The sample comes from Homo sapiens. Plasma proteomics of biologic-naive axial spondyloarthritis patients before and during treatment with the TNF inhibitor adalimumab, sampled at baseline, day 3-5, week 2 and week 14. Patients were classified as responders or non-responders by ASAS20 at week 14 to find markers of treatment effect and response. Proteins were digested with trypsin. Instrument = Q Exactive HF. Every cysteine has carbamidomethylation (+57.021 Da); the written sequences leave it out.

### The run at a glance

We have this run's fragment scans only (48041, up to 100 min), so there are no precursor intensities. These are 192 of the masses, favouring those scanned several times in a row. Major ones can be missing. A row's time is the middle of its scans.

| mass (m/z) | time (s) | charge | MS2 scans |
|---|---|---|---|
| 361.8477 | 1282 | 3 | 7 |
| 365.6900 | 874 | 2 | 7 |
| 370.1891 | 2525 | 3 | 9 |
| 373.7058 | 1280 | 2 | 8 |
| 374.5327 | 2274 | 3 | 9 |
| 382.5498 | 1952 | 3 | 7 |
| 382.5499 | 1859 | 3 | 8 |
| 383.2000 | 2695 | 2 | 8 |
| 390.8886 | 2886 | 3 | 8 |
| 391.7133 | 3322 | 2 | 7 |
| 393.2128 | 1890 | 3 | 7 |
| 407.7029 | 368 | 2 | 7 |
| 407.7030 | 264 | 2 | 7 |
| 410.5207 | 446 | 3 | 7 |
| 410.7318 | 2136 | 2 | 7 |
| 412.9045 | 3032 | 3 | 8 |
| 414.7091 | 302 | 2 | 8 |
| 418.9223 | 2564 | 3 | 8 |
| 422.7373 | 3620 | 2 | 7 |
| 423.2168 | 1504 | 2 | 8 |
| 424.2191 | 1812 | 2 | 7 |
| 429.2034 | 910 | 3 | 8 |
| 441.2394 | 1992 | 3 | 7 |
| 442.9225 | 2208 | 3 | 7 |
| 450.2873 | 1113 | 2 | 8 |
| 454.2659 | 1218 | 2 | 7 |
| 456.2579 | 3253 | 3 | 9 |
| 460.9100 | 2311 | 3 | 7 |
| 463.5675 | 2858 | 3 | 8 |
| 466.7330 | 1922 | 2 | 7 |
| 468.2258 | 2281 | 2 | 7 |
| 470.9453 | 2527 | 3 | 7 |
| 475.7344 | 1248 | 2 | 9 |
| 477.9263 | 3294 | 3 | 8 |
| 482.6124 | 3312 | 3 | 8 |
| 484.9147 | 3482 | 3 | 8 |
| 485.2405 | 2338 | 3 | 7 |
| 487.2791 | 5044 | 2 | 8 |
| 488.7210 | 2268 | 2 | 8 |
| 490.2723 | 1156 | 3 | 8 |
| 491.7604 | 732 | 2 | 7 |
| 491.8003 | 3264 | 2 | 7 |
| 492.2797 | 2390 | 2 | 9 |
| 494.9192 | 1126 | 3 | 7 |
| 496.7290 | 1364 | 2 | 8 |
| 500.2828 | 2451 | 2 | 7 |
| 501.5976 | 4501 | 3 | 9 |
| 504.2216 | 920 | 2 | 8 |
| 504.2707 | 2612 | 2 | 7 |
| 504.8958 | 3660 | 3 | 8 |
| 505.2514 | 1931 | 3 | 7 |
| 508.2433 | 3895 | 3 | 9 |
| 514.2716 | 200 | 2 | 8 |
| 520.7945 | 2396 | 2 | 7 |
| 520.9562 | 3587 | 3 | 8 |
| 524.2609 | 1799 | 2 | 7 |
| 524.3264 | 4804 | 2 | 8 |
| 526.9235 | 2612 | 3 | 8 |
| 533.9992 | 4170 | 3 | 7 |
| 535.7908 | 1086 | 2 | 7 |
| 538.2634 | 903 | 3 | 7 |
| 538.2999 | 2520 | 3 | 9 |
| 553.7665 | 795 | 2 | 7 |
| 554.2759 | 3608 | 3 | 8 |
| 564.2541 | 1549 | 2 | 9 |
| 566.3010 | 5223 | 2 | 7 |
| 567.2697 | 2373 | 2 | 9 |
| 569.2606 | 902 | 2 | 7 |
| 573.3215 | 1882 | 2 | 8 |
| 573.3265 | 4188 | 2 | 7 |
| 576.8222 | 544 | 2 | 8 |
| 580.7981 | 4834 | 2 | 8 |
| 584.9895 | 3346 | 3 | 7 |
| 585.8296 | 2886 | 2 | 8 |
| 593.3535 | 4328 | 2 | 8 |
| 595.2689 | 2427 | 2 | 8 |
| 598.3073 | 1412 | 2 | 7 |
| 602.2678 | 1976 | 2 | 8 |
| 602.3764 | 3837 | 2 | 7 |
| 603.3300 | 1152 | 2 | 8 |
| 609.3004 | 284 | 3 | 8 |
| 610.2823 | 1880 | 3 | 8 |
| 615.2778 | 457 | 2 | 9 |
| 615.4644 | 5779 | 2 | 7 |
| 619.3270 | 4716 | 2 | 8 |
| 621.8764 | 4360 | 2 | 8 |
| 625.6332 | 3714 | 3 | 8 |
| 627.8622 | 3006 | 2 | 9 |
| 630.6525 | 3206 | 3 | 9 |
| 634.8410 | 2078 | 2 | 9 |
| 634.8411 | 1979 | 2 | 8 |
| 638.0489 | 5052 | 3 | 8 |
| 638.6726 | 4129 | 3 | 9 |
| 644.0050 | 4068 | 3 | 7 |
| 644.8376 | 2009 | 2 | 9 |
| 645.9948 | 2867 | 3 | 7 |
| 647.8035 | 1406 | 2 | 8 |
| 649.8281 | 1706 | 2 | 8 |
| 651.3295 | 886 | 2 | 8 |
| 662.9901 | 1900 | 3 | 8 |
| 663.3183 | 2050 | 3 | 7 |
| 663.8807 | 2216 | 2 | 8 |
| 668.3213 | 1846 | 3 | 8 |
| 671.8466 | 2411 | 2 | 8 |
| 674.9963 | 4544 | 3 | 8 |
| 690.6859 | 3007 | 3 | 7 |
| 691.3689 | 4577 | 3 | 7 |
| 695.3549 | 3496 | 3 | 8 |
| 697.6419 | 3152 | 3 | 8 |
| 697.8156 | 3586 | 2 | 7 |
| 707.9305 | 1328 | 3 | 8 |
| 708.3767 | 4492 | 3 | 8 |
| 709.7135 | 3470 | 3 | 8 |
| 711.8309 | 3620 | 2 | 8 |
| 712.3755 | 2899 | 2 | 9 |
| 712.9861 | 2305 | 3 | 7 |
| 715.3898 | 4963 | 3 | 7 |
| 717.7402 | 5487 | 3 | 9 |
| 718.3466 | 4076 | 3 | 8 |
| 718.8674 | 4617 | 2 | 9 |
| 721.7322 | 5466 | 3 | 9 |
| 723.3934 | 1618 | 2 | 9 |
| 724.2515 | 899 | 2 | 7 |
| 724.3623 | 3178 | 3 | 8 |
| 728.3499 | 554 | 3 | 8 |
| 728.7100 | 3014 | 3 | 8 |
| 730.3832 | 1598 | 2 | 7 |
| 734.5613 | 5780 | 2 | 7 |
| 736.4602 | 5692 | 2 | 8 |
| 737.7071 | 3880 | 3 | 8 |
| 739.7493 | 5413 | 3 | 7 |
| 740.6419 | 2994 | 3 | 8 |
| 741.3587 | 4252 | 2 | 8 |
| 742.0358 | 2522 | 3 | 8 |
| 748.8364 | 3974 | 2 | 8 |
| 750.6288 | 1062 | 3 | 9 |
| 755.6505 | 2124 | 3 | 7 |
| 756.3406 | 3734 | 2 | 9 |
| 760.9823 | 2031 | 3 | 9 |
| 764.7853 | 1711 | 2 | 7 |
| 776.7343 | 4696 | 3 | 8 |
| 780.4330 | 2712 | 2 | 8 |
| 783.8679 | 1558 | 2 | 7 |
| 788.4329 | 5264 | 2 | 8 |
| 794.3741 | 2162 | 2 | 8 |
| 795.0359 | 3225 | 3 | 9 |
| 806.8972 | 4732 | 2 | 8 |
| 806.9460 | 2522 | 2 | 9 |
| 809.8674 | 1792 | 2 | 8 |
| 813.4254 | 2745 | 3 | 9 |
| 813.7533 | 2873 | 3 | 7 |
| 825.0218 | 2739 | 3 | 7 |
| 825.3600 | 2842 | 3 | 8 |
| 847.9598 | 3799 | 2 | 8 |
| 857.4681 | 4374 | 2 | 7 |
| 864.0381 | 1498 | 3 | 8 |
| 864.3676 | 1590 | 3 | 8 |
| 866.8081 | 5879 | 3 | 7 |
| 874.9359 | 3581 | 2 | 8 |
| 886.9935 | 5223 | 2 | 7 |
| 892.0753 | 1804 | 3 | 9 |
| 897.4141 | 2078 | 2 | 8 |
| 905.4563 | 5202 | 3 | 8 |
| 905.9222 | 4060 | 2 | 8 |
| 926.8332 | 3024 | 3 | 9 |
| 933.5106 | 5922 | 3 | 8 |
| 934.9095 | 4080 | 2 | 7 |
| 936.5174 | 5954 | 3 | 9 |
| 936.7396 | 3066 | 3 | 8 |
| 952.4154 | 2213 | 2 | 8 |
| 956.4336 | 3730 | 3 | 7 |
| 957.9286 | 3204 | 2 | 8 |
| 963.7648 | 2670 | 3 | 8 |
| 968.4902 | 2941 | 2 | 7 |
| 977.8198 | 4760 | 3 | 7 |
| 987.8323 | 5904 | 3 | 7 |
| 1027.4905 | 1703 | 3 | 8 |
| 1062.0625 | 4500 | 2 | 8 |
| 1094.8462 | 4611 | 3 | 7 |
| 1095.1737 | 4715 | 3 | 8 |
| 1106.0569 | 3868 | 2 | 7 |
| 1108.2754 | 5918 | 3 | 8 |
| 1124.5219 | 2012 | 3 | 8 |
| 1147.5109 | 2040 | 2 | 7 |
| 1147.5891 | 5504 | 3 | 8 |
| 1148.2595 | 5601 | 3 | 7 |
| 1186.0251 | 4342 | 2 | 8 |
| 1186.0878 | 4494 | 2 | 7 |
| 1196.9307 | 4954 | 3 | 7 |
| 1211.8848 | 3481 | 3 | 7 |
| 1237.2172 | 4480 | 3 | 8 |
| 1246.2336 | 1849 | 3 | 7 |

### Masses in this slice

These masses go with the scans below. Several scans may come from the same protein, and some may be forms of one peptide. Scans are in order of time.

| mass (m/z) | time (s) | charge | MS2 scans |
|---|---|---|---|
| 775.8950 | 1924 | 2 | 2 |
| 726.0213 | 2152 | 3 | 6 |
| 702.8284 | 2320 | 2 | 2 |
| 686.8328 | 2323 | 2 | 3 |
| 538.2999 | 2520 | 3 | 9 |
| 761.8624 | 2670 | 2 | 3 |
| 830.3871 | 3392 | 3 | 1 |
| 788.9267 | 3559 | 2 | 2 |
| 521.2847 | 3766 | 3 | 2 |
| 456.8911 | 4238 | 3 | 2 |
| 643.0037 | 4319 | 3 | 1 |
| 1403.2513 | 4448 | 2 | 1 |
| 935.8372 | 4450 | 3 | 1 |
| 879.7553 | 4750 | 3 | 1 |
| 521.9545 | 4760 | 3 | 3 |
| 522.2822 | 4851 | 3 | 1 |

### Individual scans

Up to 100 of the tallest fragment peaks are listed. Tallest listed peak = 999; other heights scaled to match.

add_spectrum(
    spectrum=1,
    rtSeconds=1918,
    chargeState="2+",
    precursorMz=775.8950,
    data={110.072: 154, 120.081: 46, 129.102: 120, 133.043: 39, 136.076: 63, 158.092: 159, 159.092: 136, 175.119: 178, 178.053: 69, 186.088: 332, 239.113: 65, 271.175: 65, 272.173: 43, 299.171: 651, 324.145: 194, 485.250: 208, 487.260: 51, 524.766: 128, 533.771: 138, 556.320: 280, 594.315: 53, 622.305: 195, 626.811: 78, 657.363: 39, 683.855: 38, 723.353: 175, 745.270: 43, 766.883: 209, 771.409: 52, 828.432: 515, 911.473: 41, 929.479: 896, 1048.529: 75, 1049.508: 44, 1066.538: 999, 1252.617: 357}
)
Annotated peaks: imm H at 110.072 | a2 at 158.092 | imm W at 159.092 | y1 at 175.119 | b2 at 186.088 | internal-HT at 239.113 | a3 at 271.175 | b3 at 299.171 | internal-WH at 324.145 | b4 at 485.250 | y10-H2O 2+ at 524.766 | y10 2+ at 533.771 | y5 at 556.320 | a5 at 594.315 | b5 at 622.305 | y11 2+ at 626.811 | y6 at 657.363 | b6 at 723.353 | parent-H2O 2+ at 766.883 | y7 at 771.409 | y8 at 828.432 | y9-H2O at 911.473 | y9 at 929.479 | y10-H2O at 1048.529 | y10-NH3 at 1049.508 | y10 at 1066.538 | y11 at 1252.617
Peptide candidates: {"NALWHTGNTPGQVR": 0.99}
Source protein: Thrombospondin-1 (THBS1, P07996) (or a close relative)

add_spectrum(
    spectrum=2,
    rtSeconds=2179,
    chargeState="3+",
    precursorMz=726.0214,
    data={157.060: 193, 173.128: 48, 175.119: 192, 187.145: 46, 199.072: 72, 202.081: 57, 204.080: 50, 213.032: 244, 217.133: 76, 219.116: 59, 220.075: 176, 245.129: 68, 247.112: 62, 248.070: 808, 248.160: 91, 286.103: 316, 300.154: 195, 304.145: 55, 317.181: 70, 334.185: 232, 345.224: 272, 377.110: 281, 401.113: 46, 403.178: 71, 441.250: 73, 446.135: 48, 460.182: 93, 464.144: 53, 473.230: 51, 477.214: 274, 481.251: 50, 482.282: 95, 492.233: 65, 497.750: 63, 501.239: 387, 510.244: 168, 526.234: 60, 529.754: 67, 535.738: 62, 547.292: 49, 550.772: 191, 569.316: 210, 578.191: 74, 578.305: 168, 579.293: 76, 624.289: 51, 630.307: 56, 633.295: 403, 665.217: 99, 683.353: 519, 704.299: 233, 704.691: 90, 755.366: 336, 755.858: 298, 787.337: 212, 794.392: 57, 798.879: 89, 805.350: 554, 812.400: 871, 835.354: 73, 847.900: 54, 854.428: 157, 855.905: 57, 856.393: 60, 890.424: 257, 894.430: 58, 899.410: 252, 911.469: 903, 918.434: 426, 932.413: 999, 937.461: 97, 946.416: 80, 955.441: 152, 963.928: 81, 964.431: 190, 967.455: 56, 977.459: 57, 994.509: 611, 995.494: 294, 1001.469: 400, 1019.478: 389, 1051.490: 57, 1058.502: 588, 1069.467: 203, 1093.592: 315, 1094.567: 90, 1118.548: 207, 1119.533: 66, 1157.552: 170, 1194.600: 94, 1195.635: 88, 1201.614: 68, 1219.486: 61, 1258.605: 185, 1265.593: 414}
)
Annotated peaks: y1 at 175.119 | internal-NS at 202.081 | internal-VM[Oxidation]-CO at 219.116 | internal-VM[Oxidation] at 247.112 | b2 at 304.145 | y3 at 345.224 | b7 2+ at 403.178 | y4 at 482.282 | b9-H2O 2+ at 501.239 | b9 2+ at 510.244 | y9 2+ at 529.754 | y10-CH4SO 2+ at 547.292 | b10-H2O 2+ at 550.772 | y5 at 569.316 | y10 2+ at 579.293 | b11-H2O 2+ at 624.289 | b11 2+ at 633.295 | y6 at 683.353 | b6 at 704.299 | parent-CH4SO 3+ at 704.691 | b7-H2O at 787.337 | y14 2+ at 794.392 | b7 at 805.350 | y7 at 812.400 | y8 at 911.469 | b8 at 918.434 | y9-CH4SO at 994.509 | b18 2+ at 1001.469 | b9 at 1019.478 | y9 at 1058.502 | b10 at 1118.548 | b11 at 1265.593
Peptide candidates: {"M[Oxidation]RPSTDTITVM[Oxidation]VENSHGLR": 0.99}
Source protein: Complement C4-A (C4A, P0C0L4) (or a close relative)

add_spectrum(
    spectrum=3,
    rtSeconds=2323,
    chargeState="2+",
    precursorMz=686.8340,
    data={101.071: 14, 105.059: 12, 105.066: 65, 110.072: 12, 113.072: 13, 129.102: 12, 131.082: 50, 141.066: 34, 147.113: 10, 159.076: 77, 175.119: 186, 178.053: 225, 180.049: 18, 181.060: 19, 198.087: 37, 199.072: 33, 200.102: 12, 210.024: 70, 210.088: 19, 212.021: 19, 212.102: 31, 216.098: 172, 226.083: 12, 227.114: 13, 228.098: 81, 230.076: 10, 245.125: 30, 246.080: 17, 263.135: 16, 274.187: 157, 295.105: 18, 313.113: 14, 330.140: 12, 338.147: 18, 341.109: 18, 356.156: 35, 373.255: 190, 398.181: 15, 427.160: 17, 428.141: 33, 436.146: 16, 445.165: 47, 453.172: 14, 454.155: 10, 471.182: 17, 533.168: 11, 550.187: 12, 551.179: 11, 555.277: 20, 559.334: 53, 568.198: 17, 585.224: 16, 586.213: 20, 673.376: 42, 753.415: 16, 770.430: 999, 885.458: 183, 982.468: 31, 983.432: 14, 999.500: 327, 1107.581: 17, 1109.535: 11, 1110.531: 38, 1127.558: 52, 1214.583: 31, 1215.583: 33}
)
Annotated peaks: imm Q at 101.071 | a2 at 131.082 | b2-H2O at 141.066 | b2 at 159.076 | y1 at 175.119 | internal-SQ-H2O at 198.087 | internal-PN at 212.102 | internal-SQ at 216.098 | b3-H2O at 228.098 | internal-ND at 230.076 | y2 at 274.187 | internal-SQN at 330.140 | b4-H2O at 356.156 | y3 at 373.255 | internal-PNW at 398.181 | internal-SQND at 445.165 | b5-NH3 at 471.182 | y9-H2O 2+ at 555.277 | y4 at 559.334 | b6-H2O at 585.224 | b6-NH3 at 586.213 | y5 at 673.376 | y6 at 770.430 | y7 at 885.458 | y8-NH3 at 982.468 | y8 at 999.500 | y9-NH3 at 1110.531 | y9 at 1127.558 | y10 at 1214.583 | y10 iso1 at 1215.583
Peptide candidates: {"GTSQNDPNWVVR": 0.99}
Source protein: Thrombospondin-1 (THBS1, P07996)

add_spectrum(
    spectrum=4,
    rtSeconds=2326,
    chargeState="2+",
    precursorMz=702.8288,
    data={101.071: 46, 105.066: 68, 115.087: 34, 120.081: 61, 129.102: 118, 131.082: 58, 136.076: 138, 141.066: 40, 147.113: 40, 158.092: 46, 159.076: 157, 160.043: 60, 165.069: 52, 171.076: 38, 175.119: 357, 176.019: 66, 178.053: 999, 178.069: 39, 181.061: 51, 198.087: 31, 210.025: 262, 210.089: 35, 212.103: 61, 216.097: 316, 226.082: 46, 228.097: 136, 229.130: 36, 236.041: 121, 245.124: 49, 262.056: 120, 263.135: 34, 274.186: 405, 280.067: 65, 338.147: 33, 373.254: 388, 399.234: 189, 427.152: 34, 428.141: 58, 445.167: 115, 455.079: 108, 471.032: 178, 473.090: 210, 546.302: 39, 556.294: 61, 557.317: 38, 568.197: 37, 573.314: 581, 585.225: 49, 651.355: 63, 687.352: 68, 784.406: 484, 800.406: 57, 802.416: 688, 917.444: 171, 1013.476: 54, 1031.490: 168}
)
Against scan 3, the neutral mass is about 31.99 Da heavier. Shared peaks include scan 3's b2, y1, y2 and y3. Moved by the same mass: that scan's y6 to 802.416, y7 to 917.444, y8 to 1031.490.
Annotated peaks: imm Q at 101.071 | a2 at 131.082 | b2-H2O at 141.066 | y1-NH3 at 158.092 | b2 at 159.076 | y1 at 175.119 | b3-H2O at 228.097 | y2 at 274.186 | y3 at 373.254 | internal-SQND at 445.167 | y4-H2O at 573.314 | b6-H2O at 585.225 | y6 at 802.416 | y7 at 917.444 | y8-H2O at 1013.476 | y8 at 1031.490
Peptide candidates: {"GTSQNDPNW[Dioxidation]VVR": 0.85, "other": 0.15}
Source protein: Thrombospondin-1 (THBS1, P07996)

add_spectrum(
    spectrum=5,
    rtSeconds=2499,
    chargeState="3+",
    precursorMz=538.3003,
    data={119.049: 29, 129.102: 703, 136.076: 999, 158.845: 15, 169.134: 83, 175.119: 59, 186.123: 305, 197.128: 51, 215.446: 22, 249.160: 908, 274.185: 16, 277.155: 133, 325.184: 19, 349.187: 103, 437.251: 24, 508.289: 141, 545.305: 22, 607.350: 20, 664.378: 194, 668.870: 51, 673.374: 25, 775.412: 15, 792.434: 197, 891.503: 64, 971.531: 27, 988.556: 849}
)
Annotated peaks: imm Y at 136.076 | internal-PV-CO at 169.134 | y1 at 175.119 | internal-GK at 186.123 | internal-PV at 197.128 | a2 at 249.160 | y2 at 274.185 | b2 at 277.155 | internal-PVQ at 325.184 | internal-YGK at 349.187 | y3 at 437.251 | y4 at 508.289 | y5 at 607.350 | y6 at 664.378 | y12 2+ at 668.870 | y7-NH3 at 775.412 | y7 at 792.434 | y8 at 891.503 | y9-NH3 at 971.531 | y9 at 988.556
Peptide candidates: {"YIYGKPVQGVAYVR": 0.99}
Source protein: Complement C4-A (C4A, P0C0L4) (or a close relative)

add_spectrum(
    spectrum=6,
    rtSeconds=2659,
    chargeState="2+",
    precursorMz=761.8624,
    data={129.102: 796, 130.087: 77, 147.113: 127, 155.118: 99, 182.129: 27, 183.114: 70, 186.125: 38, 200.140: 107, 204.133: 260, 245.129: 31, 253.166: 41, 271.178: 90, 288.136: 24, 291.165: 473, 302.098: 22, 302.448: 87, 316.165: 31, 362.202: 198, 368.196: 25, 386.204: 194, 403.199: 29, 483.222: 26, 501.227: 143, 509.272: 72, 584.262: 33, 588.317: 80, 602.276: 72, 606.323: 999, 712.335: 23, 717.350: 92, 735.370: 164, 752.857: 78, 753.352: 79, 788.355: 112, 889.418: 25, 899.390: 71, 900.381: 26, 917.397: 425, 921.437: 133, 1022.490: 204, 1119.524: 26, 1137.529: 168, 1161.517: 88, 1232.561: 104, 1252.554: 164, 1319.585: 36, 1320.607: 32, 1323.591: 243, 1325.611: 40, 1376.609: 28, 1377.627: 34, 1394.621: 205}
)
Annotated peaks: y1-H2O at 129.102 | y1-NH3 at 130.087 | y1 at 147.113 | b2-H2O at 182.129 | b2-NH3 at 183.114 | y2-H2O at 186.125 | b2 at 200.140 | y2 at 204.133 | internal-PF at 245.129 | b3-H2O at 253.166 | b3 at 271.178 | internal-TW at 288.136 | y3 at 291.165 | internal-ADD at 302.098 | internal-PFA at 316.165 | y4 at 362.202 | b4-H2O at 368.196 | b4 at 386.204 | internal-PFAS at 403.199 | b5-H2O at 483.222 | b5 at 501.227 | y5 at 509.272 | b6-H2O at 584.262 | y6-H2O at 588.317 | b6 at 602.276 | y6 at 606.323 | y7-H2O at 717.350 | y7 at 735.370 | parent-H2O 2+ at 752.857 | parent-NH3 2+ at 753.352 | b7 at 788.355 | b8-H2O at 899.390 | b8-NH3 at 900.381 | b8 at 917.397 | y8 at 921.437 | y9 at 1022.490 | y10 at 1137.529 | b10 at 1161.517 | b11 at 1232.561 | y11 at 1252.554 | b12 at 1319.585 | y12 at 1323.591 | b13 at 1376.609 | y13 at 1394.621
Peptide candidates: {"KAADDTWEPFASGK": 0.99}
Source protein: Transthyretin (TTR, P02766)

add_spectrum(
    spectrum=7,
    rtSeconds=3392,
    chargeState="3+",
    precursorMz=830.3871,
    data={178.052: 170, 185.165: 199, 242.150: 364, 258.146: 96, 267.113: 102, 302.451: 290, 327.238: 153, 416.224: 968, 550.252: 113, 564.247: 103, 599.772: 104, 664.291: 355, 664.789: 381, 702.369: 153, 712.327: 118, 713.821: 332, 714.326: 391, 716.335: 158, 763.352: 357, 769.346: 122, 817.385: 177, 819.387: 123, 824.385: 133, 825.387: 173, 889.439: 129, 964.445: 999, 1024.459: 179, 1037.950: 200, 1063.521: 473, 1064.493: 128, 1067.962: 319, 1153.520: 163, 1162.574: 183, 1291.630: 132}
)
Annotated peaks: b3 at 242.150 | internal-GIS at 258.146 | y4 at 416.224 | b10 2+ at 564.247 | b11 2+ at 599.772 | b12 2+ at 664.291 | b12 2+ iso1 at 664.789 | b13 2+ at 713.821 | b13 2+ iso1 at 714.326 | y7 at 716.335 | b14 2+ at 763.352 | y8 at 817.385 | parent-H2O 3+ at 824.385 | y9 at 964.445 | y18 2+ at 1024.459 | y10 at 1063.521 | y19 2+ at 1067.962 | y11 at 1162.574 | y12 at 1291.630
Peptide candidates: {"ALGISPFHEHAEVVFTANDSGPR with a calcium ion in place of two protons (+37.947 Da); the site is not settled": 0.90}
Source protein: Transthyretin (TTR, P02766)

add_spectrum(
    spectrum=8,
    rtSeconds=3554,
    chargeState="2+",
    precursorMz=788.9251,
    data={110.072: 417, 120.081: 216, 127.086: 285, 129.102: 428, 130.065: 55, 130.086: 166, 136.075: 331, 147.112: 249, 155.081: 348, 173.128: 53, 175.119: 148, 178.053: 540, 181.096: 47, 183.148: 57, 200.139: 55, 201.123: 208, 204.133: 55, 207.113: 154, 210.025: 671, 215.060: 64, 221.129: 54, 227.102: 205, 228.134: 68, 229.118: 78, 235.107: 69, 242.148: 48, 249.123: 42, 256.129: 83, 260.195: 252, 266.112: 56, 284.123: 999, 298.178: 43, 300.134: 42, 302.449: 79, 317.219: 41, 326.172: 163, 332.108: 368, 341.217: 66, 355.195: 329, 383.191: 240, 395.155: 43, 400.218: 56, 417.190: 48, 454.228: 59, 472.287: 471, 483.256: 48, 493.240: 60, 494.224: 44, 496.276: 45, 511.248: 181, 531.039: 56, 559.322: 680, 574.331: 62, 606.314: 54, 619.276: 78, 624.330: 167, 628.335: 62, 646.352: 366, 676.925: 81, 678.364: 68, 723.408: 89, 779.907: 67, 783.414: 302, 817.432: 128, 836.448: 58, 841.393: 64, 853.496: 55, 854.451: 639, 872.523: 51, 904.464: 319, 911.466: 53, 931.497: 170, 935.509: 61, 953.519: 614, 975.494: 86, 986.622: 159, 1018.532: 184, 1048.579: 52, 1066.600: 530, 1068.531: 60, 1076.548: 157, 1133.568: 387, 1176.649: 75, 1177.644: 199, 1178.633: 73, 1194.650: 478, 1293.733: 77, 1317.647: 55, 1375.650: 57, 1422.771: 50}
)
Annotated peaks: imm H at 110.072 | a2 at 127.086 | y1-H2O at 129.102 | y1-NH3 at 130.086 | y1 at 147.112 | b2 at 155.081 | internal-VQ-CO at 200.139 | internal-EV-CO at 201.123 | internal-PE at 227.102 | internal-VQ at 228.134 | internal-EV at 229.118 | internal-QL at 242.148 | a3 at 256.129 | y2 at 260.195 | b3-H2O at 266.112 | b3 at 284.123 | internal-PW[Oxidation] at 300.134 | internal-PEV at 326.172 | internal-VQL at 341.217 | a4 at 355.195 | b4 at 383.191 | internal-PEVQ at 454.228 | a5 at 483.256 | b5-H2O at 493.240 | b5-NH3 at 494.224 | b5 at 511.248 | y4 at 559.322 | b6 at 624.330 | y5-H2O at 628.335 | y5 at 646.352 | b7 at 723.408 | y6 at 783.414 | y7-H2O at 836.448 | y7 at 854.451 | b9 at 931.497 | y8-H2O at 935.509 | y8 at 953.519 | b10 at 1018.532 | y9-H2O at 1048.579 | y9 at 1066.600 | y10-H2O at 1176.649 | y10-NH3 at 1177.644 | y10 at 1194.650 | y11 at 1293.733 | b12 at 1317.647 | y12 at 1422.771
Peptide candidates: {"GPEVQLVAHSPW[Oxidation]LK": 0.70, "GPEVQLVAHSP[Oxidation]WLK": 0.05, "other": 0.25}
Source protein: Complement C4-A (C4A, P0C0L4) (or a close relative), if the peptide is right

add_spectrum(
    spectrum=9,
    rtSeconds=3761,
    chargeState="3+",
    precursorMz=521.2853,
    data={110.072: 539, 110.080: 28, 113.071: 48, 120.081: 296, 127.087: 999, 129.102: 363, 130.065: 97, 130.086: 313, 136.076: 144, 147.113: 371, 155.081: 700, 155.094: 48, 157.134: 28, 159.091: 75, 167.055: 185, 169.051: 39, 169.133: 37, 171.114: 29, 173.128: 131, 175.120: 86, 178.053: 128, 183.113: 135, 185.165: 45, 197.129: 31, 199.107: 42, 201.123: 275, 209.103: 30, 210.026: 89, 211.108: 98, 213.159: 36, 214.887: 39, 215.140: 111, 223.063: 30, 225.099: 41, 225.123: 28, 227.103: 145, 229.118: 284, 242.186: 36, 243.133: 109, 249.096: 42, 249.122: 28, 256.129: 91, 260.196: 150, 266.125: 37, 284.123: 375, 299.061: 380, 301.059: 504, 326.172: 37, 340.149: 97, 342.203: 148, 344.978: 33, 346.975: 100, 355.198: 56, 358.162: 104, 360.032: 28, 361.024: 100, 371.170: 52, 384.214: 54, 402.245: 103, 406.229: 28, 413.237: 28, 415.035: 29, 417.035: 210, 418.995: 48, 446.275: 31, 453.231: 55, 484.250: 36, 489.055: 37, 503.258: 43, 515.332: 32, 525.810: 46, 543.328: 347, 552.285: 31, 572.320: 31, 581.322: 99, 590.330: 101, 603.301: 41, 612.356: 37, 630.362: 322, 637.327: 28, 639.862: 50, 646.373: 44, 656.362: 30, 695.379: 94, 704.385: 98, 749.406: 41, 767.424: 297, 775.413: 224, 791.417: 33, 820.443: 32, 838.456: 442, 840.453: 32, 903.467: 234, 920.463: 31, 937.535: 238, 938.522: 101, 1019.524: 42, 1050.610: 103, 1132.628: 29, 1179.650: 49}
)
Annotated peaks: imm H at 110.072 | a2 at 127.087 | y1-H2O at 129.102 | y1-NH3 at 130.086 | y1 at 147.113 | b2 at 155.081 | imm W at 159.091 | internal-VA at 171.114 | internal-LV-CO at 185.165 | internal-PE-CO at 199.107 | internal-EV-CO at 201.123 | internal-AH at 209.103 | internal-EV-H2O at 211.108 | internal-LV at 213.159 | internal-Q[Deamidated]L-CO at 215.140 | internal-HS at 225.099 | internal-PE at 227.103 | internal-EV at 229.118 | y2-H2O at 242.186 | internal-Q[Deamidated]L at 243.133 | a3 at 256.129 | y2 at 260.196 | b3 at 284.123 | internal-PEV at 326.172 | internal-EVQ[Deamidated]-H2O at 340.149 | internal-VQ[Deamidated]L at 342.203 | internal-EVQ[Deamidated] at 358.162 | internal-SPW at 371.170 | y6 2+ at 384.214 | internal-Q[Deamidated]LVA at 413.237 | y3 at 446.275 | y9 2+ at 525.810 | y4 at 543.328 | y10-H2O 2+ at 581.322 | y10 2+ at 590.330 | y5-H2O at 612.356 | y5 at 630.362 | y11 2+ at 639.862 | y12-H2O 2+ at 695.379 | y12 2+ at 704.385 | y6-H2O at 749.406 | y6 at 767.424 | y7-H2O at 820.443 | y7 at 838.456 | y8 at 937.535 | b10 at 1019.524 | y9 at 1050.610 | y10 at 1179.650
Peptide candidates: {"GPEVQ[Deamidated]LVAHSPWLK": 0.99}
Source protein: Complement C4-A (C4A, P0C0L4) (or a close relative)

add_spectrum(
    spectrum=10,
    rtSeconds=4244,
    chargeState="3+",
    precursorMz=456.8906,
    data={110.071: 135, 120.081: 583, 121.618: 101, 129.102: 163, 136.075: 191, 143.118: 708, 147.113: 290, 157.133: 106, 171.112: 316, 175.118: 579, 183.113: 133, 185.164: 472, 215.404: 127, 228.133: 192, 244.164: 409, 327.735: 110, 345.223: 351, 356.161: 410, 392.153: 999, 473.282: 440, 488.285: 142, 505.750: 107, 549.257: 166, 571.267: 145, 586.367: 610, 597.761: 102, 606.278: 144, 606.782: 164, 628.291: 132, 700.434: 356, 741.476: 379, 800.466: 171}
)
Annotated peaks: y1 at 175.118 | b2 at 228.133 | y3 at 345.223 | y4 at 473.282 | y9 2+ at 505.750 | y10 2+ at 571.267 | y5 at 586.367 | y11 2+ at 628.291
Peptide candidates: {"LNMGITDLQGLR + a calcium ion in place of two protons (+37.947 Da) (site open)": 0.90}
Source protein: Complement C4-A (C4A, P0C0L4) (or a close relative)

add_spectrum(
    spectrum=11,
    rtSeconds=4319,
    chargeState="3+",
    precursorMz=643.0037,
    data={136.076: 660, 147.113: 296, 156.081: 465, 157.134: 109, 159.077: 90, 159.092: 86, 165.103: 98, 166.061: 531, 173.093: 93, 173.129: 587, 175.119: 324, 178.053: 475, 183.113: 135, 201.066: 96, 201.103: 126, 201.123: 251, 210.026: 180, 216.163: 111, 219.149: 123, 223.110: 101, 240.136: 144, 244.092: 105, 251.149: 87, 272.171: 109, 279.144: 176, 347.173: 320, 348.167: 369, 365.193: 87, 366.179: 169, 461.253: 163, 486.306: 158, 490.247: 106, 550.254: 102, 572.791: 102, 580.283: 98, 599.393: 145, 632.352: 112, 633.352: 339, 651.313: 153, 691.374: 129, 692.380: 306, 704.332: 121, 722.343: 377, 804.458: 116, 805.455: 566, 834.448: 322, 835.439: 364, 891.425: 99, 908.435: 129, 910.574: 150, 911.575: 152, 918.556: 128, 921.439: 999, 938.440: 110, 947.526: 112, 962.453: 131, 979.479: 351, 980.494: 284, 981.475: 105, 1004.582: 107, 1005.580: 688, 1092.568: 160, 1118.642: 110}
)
Annotated peaks: y1 at 147.113 | imm W at 159.092 | y2-H2O at 347.173 | b3-NH3 at 348.167 | b3 at 365.193 | b9 2+ at 490.247 | y4 at 550.254 | b6-H2O at 632.352 | y5 at 651.313 | y6-H2O at 704.332 | y6 at 722.343 | y7 at 835.439 | b8-NH3 at 891.425 | b8 at 908.435 | b9-NH3 at 962.453 | b9 at 979.479 | b10 at 1092.568
Peptide candidates: {"QHVVSVEEALLATGQW[Dioxidation]K": 0.85, "other": 0.15}
Source protein: Thrombospondin-1 (THBS1, P07996)

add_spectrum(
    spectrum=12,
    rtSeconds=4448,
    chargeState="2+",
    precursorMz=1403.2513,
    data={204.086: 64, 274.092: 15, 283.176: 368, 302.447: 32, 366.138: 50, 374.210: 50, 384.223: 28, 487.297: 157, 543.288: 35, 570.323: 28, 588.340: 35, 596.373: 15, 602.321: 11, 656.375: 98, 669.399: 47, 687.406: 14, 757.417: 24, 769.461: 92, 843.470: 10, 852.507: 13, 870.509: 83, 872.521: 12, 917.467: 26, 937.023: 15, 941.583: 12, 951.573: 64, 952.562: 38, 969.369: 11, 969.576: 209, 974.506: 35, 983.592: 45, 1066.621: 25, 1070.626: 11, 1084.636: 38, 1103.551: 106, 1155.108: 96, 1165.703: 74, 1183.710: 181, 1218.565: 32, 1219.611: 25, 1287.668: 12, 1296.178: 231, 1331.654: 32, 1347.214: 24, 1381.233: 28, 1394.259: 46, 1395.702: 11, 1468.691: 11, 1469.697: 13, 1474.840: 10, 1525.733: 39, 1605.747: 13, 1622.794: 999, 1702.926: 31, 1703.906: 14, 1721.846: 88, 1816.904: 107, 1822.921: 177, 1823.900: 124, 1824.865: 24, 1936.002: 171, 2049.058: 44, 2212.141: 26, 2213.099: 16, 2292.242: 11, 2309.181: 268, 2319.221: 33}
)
Annotated peaks: internal-PGK at 283.176 | y3 at 374.210 | internal-TPGK at 384.223 | y4 at 487.297 | internal-PGKPY at 543.288 | internal-PYILT at 588.340 | y5 at 602.321 | internal-PGKPYI at 656.375 | b13 2+ at 669.399 | internal-PYILTV at 687.406 | b7 at 757.417 | y7 at 843.470 | b8-H2O at 852.507 | b8 at 870.509 | y8 at 974.506 | b9 at 983.592 | b10-H2O at 1066.621 | b10 at 1084.636 | y9 at 1103.551 | y20 2+ at 1155.108 | b11-H2O at 1165.703 | b11 at 1183.710 | y10 at 1218.565 | y23-NH3 2+ at 1287.668 | y23 2+ at 1296.178 | y11 at 1331.654 | parent-H2O 2+ at 1394.259 | b14 at 1474.840 | y13 at 1525.733 | y14-NH3 at 1605.747 | y14 at 1622.794 | b16 at 1702.926 | y15 at 1721.846 | y16 at 1822.921 | y17 at 1936.002 | y18 at 2049.058 | y19 at 2212.141 | y20 at 2309.181 | b21 at 2319.221
Peptide candidates: {"ITPGKPYILTVPGHLDEMQLDIQAR": 0.99}
Source protein: Complement C4-A (C4A, P0C0L4) (or a close relative)

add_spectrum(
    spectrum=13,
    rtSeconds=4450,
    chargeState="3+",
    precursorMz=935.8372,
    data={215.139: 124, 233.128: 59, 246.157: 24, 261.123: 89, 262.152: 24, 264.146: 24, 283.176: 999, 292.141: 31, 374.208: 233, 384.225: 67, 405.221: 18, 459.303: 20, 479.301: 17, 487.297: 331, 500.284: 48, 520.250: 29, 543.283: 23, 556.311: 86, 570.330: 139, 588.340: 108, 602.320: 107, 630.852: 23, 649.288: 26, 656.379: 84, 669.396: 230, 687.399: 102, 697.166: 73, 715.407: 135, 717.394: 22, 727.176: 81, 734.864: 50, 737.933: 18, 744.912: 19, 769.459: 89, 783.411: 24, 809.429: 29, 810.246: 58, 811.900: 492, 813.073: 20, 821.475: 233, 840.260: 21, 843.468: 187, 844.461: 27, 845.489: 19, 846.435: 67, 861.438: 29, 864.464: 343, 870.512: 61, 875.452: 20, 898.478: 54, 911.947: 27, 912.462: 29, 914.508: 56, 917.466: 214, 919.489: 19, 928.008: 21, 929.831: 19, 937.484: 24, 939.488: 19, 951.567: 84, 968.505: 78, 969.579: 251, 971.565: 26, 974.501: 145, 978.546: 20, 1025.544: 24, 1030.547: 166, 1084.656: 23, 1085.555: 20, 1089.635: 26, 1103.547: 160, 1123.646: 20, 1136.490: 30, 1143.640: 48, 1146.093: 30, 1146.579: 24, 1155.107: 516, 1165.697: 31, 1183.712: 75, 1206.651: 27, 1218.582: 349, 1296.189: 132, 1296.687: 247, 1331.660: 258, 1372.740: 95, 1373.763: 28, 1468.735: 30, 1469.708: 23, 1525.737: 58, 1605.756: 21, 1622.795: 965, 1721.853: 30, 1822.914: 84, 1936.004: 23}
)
The same neutral mass as scan 12, at another charge and at about the same time. Shared peaks include that scan's y11, y13, y14, y15, y16, y17, y20 2+ and y23 2+.
Annotated peaks: b2 at 215.139 | internal-PY-CO at 233.128 | y2 at 246.157 | internal-PY at 261.123 | internal-PGK at 283.176 | internal-PGH at 292.141 | y3 at 374.208 | internal-TPGK at 384.225 | b5-H2O at 479.301 | y4 at 487.297 | internal-PGHLD at 520.250 | y9-H2O 2+ at 543.283 | internal-PYILT at 588.340 | y5 at 602.320 | internal-PGKPYI at 656.379 | b13 2+ at 669.396 | y6 at 715.407 | y12 2+ at 734.864 | b14 2+ at 737.933 | y14 2+ at 811.900 | y7 at 843.468 | y15 2+ at 861.438 | y23 3+ at 864.464 | b8 at 870.512 | y16 2+ at 911.947 | parent-H2O 3+ at 929.831 | y17 2+ at 968.505 | y8 at 974.501 | b10 at 1084.656 | y9-H2O at 1085.555 | y9 at 1103.547 | y20-H2O 2+ at 1146.093 | y20-NH3 2+ at 1146.579 | y20 2+ at 1155.107 | b11-H2O at 1165.697 | b11 at 1183.712 | y10 at 1218.582 | y23 2+ at 1296.189 | y23 2+ iso1 at 1296.687 | y11 at 1331.660 | y12 at 1468.735 | y13 at 1525.737 | y14-NH3 at 1605.756 | y14 at 1622.795 | y15 at 1721.853 | y16 at 1822.914 | y17 at 1936.004
Peptide candidates: {"ITPGKPYILTVPGHLDEMQLDIQAR": 0.99}
Source protein: Complement C4-A (C4A, P0C0L4) (or a close relative)

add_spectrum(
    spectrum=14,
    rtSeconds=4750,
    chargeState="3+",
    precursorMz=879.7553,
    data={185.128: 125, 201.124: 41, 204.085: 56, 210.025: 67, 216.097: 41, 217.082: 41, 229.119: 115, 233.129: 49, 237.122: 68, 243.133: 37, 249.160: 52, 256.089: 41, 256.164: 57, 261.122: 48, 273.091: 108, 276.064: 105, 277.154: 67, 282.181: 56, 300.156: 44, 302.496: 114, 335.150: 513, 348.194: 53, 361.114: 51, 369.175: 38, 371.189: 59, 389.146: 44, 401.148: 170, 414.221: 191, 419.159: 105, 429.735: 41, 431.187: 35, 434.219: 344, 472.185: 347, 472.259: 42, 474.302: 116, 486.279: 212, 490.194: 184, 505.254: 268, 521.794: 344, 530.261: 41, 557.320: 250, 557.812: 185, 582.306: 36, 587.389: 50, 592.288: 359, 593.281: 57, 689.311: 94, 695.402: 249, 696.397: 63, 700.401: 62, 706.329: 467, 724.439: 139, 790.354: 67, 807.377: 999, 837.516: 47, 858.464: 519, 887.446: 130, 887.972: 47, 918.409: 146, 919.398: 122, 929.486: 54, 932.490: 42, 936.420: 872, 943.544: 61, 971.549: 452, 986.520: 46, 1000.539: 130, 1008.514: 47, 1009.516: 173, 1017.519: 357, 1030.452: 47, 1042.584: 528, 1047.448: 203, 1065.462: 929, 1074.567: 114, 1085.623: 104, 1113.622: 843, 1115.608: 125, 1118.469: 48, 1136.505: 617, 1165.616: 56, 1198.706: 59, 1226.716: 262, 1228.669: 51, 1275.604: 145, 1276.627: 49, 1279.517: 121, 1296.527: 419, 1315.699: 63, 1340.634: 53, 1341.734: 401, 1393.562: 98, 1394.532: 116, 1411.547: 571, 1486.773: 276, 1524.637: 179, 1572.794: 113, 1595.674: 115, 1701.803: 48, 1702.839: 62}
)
Annotated peaks: internal-AL at 185.128 | internal-LD-CO at 201.124 | internal-TN at 216.097 | internal-LD at 229.119 | internal-LY-CO at 249.160 | internal-LAA at 256.164 | internal-DC at 276.064 | internal-LY at 277.154 | internal-PAL at 282.181 | internal-ALD at 300.156 | y2 at 335.150 | internal-ALY at 348.194 | b3 at 414.221 | b7 2+ at 429.735 | y3 at 434.219 | b8 2+ at 486.279 | y4 at 505.254 | b9 2+ at 521.794 | b10 2+ at 557.320 | b5 at 582.306 | y5 at 592.288 | y6-NH3 at 689.311 | b6 at 695.402 | y6 at 706.329 | y7-NH3 at 790.354 | y7 at 807.377 | b7 at 858.464 | y8-H2O at 918.409 | y8-NH3 at 919.398 | y8 at 936.420 | b8 at 971.549 | b9 at 1042.584 | y9-H2O at 1047.448 | y9 at 1065.462 | a10 at 1085.623 | b10 at 1113.622 | y10 at 1136.505 | a11 at 1198.706 | b11 at 1226.716 | y11-NH3 at 1279.517 | y11 at 1296.527 | b12 at 1341.734 | y12-H2O at 1393.562 | y12-NH3 at 1394.532 | y12 at 1411.547 | y13 at 1524.637 | b14 at 1572.794 | y14 at 1595.674
Peptide candidates: {"AWRPALYLAALDCAEETNSAVCR": 0.99}
Source protein: Sulfhydryl oxidase 1 (QSOX1, O00391)

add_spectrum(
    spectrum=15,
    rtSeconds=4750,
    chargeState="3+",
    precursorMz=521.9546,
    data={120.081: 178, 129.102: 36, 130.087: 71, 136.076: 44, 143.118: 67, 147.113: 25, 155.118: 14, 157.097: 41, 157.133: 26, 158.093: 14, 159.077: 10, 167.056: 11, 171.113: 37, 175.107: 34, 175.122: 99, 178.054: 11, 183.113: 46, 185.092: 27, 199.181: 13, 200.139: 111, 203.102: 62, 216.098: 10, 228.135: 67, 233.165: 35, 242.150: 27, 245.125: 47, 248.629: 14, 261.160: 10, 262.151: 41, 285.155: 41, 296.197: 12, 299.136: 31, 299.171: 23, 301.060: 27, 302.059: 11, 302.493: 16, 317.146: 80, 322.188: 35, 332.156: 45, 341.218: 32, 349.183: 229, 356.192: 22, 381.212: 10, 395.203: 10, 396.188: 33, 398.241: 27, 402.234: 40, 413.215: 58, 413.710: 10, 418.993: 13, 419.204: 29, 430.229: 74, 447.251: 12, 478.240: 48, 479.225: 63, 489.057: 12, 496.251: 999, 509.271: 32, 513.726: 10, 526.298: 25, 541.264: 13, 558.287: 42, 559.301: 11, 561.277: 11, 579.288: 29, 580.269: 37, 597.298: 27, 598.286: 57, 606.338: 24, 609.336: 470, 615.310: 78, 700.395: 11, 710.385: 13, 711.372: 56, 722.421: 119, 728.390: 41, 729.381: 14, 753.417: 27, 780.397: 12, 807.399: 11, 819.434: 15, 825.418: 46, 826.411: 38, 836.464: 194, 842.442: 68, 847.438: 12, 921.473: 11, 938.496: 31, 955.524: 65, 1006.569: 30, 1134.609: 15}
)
Annotated peaks: imm F at 120.081 | internal-GI-CO at 143.118 | y1-NH3 at 158.093 | internal-GI at 171.113 | a2 at 175.107 | y1 at 175.122 | b2-H2O at 185.092 | internal-NI-CO at 200.139 | b2 at 203.102 | internal-TN at 216.098 | internal-NI at 228.135 | internal-LF-CO at 233.165 | internal-IQ at 242.150 | y2-NH3 at 245.125 | y4 2+ at 248.629 | internal-LF at 261.160 | y2 at 262.151 | internal-GIN at 285.155 | b3-H2O at 299.136 | internal-IQG at 299.171 | b3 at 317.146 | y3-NH3 at 332.156 | internal-INL at 341.218 | y3 at 349.183 | internal-NIQ at 356.192 | internal-GINL at 398.241 | a4 at 402.234 | internal-NIQG at 413.215 | b4 at 430.229 | y4-H2O at 478.240 | y4-NH3 at 479.225 | y4 at 496.251 | b5-NH3 at 541.264 | b5 at 558.287 | y10-NH3 2+ at 559.301 | b6-H2O at 597.298 | b6-NH3 at 598.286 | y5 at 609.336 | b6 at 615.310 | a7 at 700.395 | b7-H2O at 710.385 | b7-NH3 at 711.372 | y6 at 722.421 | b7 at 728.390 | y7-NH3 at 819.434 | b8-NH3 at 825.418 | y7 at 836.464 | b8 at 842.442 | b9-NH3 at 938.496 | b9 at 955.524 | y9 at 1006.569
Peptide candidates: {"TTNIQGINLLFSSR": 0.99}
Source protein: Complement C4-A (C4A, P0C0L4) (or a close relative)

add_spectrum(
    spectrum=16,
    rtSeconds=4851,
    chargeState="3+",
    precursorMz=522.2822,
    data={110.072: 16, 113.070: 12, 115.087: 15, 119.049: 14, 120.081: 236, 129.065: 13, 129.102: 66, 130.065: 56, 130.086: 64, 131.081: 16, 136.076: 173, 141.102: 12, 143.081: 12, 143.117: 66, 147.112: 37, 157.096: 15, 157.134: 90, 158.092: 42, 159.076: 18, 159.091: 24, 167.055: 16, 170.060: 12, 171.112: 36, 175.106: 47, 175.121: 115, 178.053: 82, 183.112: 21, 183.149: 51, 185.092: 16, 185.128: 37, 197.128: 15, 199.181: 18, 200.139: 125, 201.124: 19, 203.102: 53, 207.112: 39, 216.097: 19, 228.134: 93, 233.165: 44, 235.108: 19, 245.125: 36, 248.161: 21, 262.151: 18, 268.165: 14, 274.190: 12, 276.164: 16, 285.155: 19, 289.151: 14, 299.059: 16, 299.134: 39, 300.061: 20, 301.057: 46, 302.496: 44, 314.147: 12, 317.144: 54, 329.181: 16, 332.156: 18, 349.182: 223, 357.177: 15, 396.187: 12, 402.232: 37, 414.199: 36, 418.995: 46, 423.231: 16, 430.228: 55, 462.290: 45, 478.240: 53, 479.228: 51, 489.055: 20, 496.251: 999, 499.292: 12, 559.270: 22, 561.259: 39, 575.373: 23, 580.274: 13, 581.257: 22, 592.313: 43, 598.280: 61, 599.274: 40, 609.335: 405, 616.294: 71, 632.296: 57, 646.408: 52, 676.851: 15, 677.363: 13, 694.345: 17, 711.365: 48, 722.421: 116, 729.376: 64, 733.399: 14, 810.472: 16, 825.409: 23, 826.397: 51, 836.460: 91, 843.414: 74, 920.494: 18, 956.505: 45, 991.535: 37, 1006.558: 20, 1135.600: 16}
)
Relative to scan 15, this peptide measures about 0.98 Da heavier. Recurring here: that scan's y1, y2, y3, y4, y5, y6, y7 and y9. Shifted by that mass: that scan's b5 to 559.270, b6 to 616.294, b7 to 729.376, b8 to 843.414, b9 to 956.505.
Annotated peaks: imm F at 120.081 | internal-GI-CO at 143.117 | y1-NH3 at 158.092 | internal-GI at 171.112 | a2 at 175.106 | y1 at 175.121 | b2-H2O at 185.092 | internal-NI-CO at 200.139 | b2 at 203.102 | internal-FS-CO at 207.112 | internal-TN at 216.097 | internal-NI at 228.134 | internal-FS at 235.108 | y2-NH3 at 245.125 | y2 at 262.151 | internal-GIN at 285.155 | a3 at 289.151 | b3-H2O at 299.134 | b3 at 317.144 | internal-TNI at 329.181 | y3-NH3 at 332.156 | y3 at 349.182 | internal-NIQ[Deamidated] at 357.177 | a4 at 402.232 | internal-NIQ[Deamidated]G at 414.199 | b4 at 430.228 | y4-H2O at 478.240 | y4-NH3 at 479.228 | y4 at 496.251 | b5 at 559.270 | y5-NH3 at 592.313 | b6-H2O at 598.280 | b6-NH3 at 599.274 | y5 at 609.335 | b6 at 616.294 | b7-H2O at 711.365 | y6 at 722.421 | b7 at 729.376 | b8-H2O at 825.409 | b8-NH3 at 826.397 | y7 at 836.460 | b8 at 843.414 | b9 at 956.505 | y9 at 1006.558 | y10 at 1135.600
Peptide candidates: {"TTNIQ[Deamidated]GINLLFSSR": 0.99}
Source protein: Complement C4-A (C4A, P0C0L4) (or a close relative)

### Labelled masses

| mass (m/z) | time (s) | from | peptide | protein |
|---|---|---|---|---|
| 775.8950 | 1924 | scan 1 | NALWHTGNTPGQVR | THBS1 (or a close relative) |
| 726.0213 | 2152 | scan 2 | M[Oxidation]RPSTDTITVM[Oxidation]VENSHGLR | C4A (or a close relative) |
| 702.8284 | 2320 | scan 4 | GTSQNDPNW[Dioxidation]VVR | THBS1 |
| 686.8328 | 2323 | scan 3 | GTSQNDPNWVVR | THBS1 |
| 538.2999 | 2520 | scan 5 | YIYGKPVQGVAYVR | C4A (or a close relative) |
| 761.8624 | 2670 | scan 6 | KAADDTWEPFASGK | TTR |
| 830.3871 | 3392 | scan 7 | ALGISPFHEHAEVVFTANDSGPR + a calcium ion in place of two protons (+37.947 Da) (site open) | TTR |
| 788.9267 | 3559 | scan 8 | GPEVQLVAHSPW[Oxidation]LK (uncertain) | C4A (or a close relative), if the peptide is right |
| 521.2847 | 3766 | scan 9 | GPEVQ[Deamidated]LVAHSPWLK | C4A (or a close relative) |
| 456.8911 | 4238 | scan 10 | LNMGITDLQGLR, carrying a calcium ion in place of two protons (+37.947 Da) at an undetermined site | C4A (or a close relative) |
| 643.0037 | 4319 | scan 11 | QHVVSVEEALLATGQW[Dioxidation]K | THBS1 |
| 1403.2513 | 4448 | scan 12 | ITPGKPYILTVPGHLDEMQLDIQAR | C4A (or a close relative) |
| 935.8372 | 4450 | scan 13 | ITPGKPYILTVPGHLDEMQLDIQAR | C4A (or a close relative) |
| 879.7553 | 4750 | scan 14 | AWRPALYLAALDCAEETNSAVCR | QSOX1 |
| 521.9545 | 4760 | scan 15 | TTNIQGINLLFSSR | C4A (or a close relative) |
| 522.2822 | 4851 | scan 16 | TTNIQ[Deamidated]GINLLFSSR | C4A (or a close relative) |

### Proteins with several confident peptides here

- Scans 1, 3, 4 and 11: 3 peptides of Thrombospondin-1 (THBS1, P07996). These scans cover residues 138-154, 969-980 and 1078-1091 of its 1170 residues. 1 of the peptides could also come from a close relative.
- Scans 2, 5, 9, 10, 12, 13, 15 and 16: 6 peptides of Complement C4-A (C4A, P0C0L4). These scans cover residues 105-118, 124-137, 167-185, 245-283 and 326-337 of its 1744 residues. Each could also come from a close relative. Scan 8 may belong here too.
- Scans 6 and 7: 2 peptides of Transthyretin (TTR, P02766). These scans cover residues 55-68 and 101-123 of its 147 residues.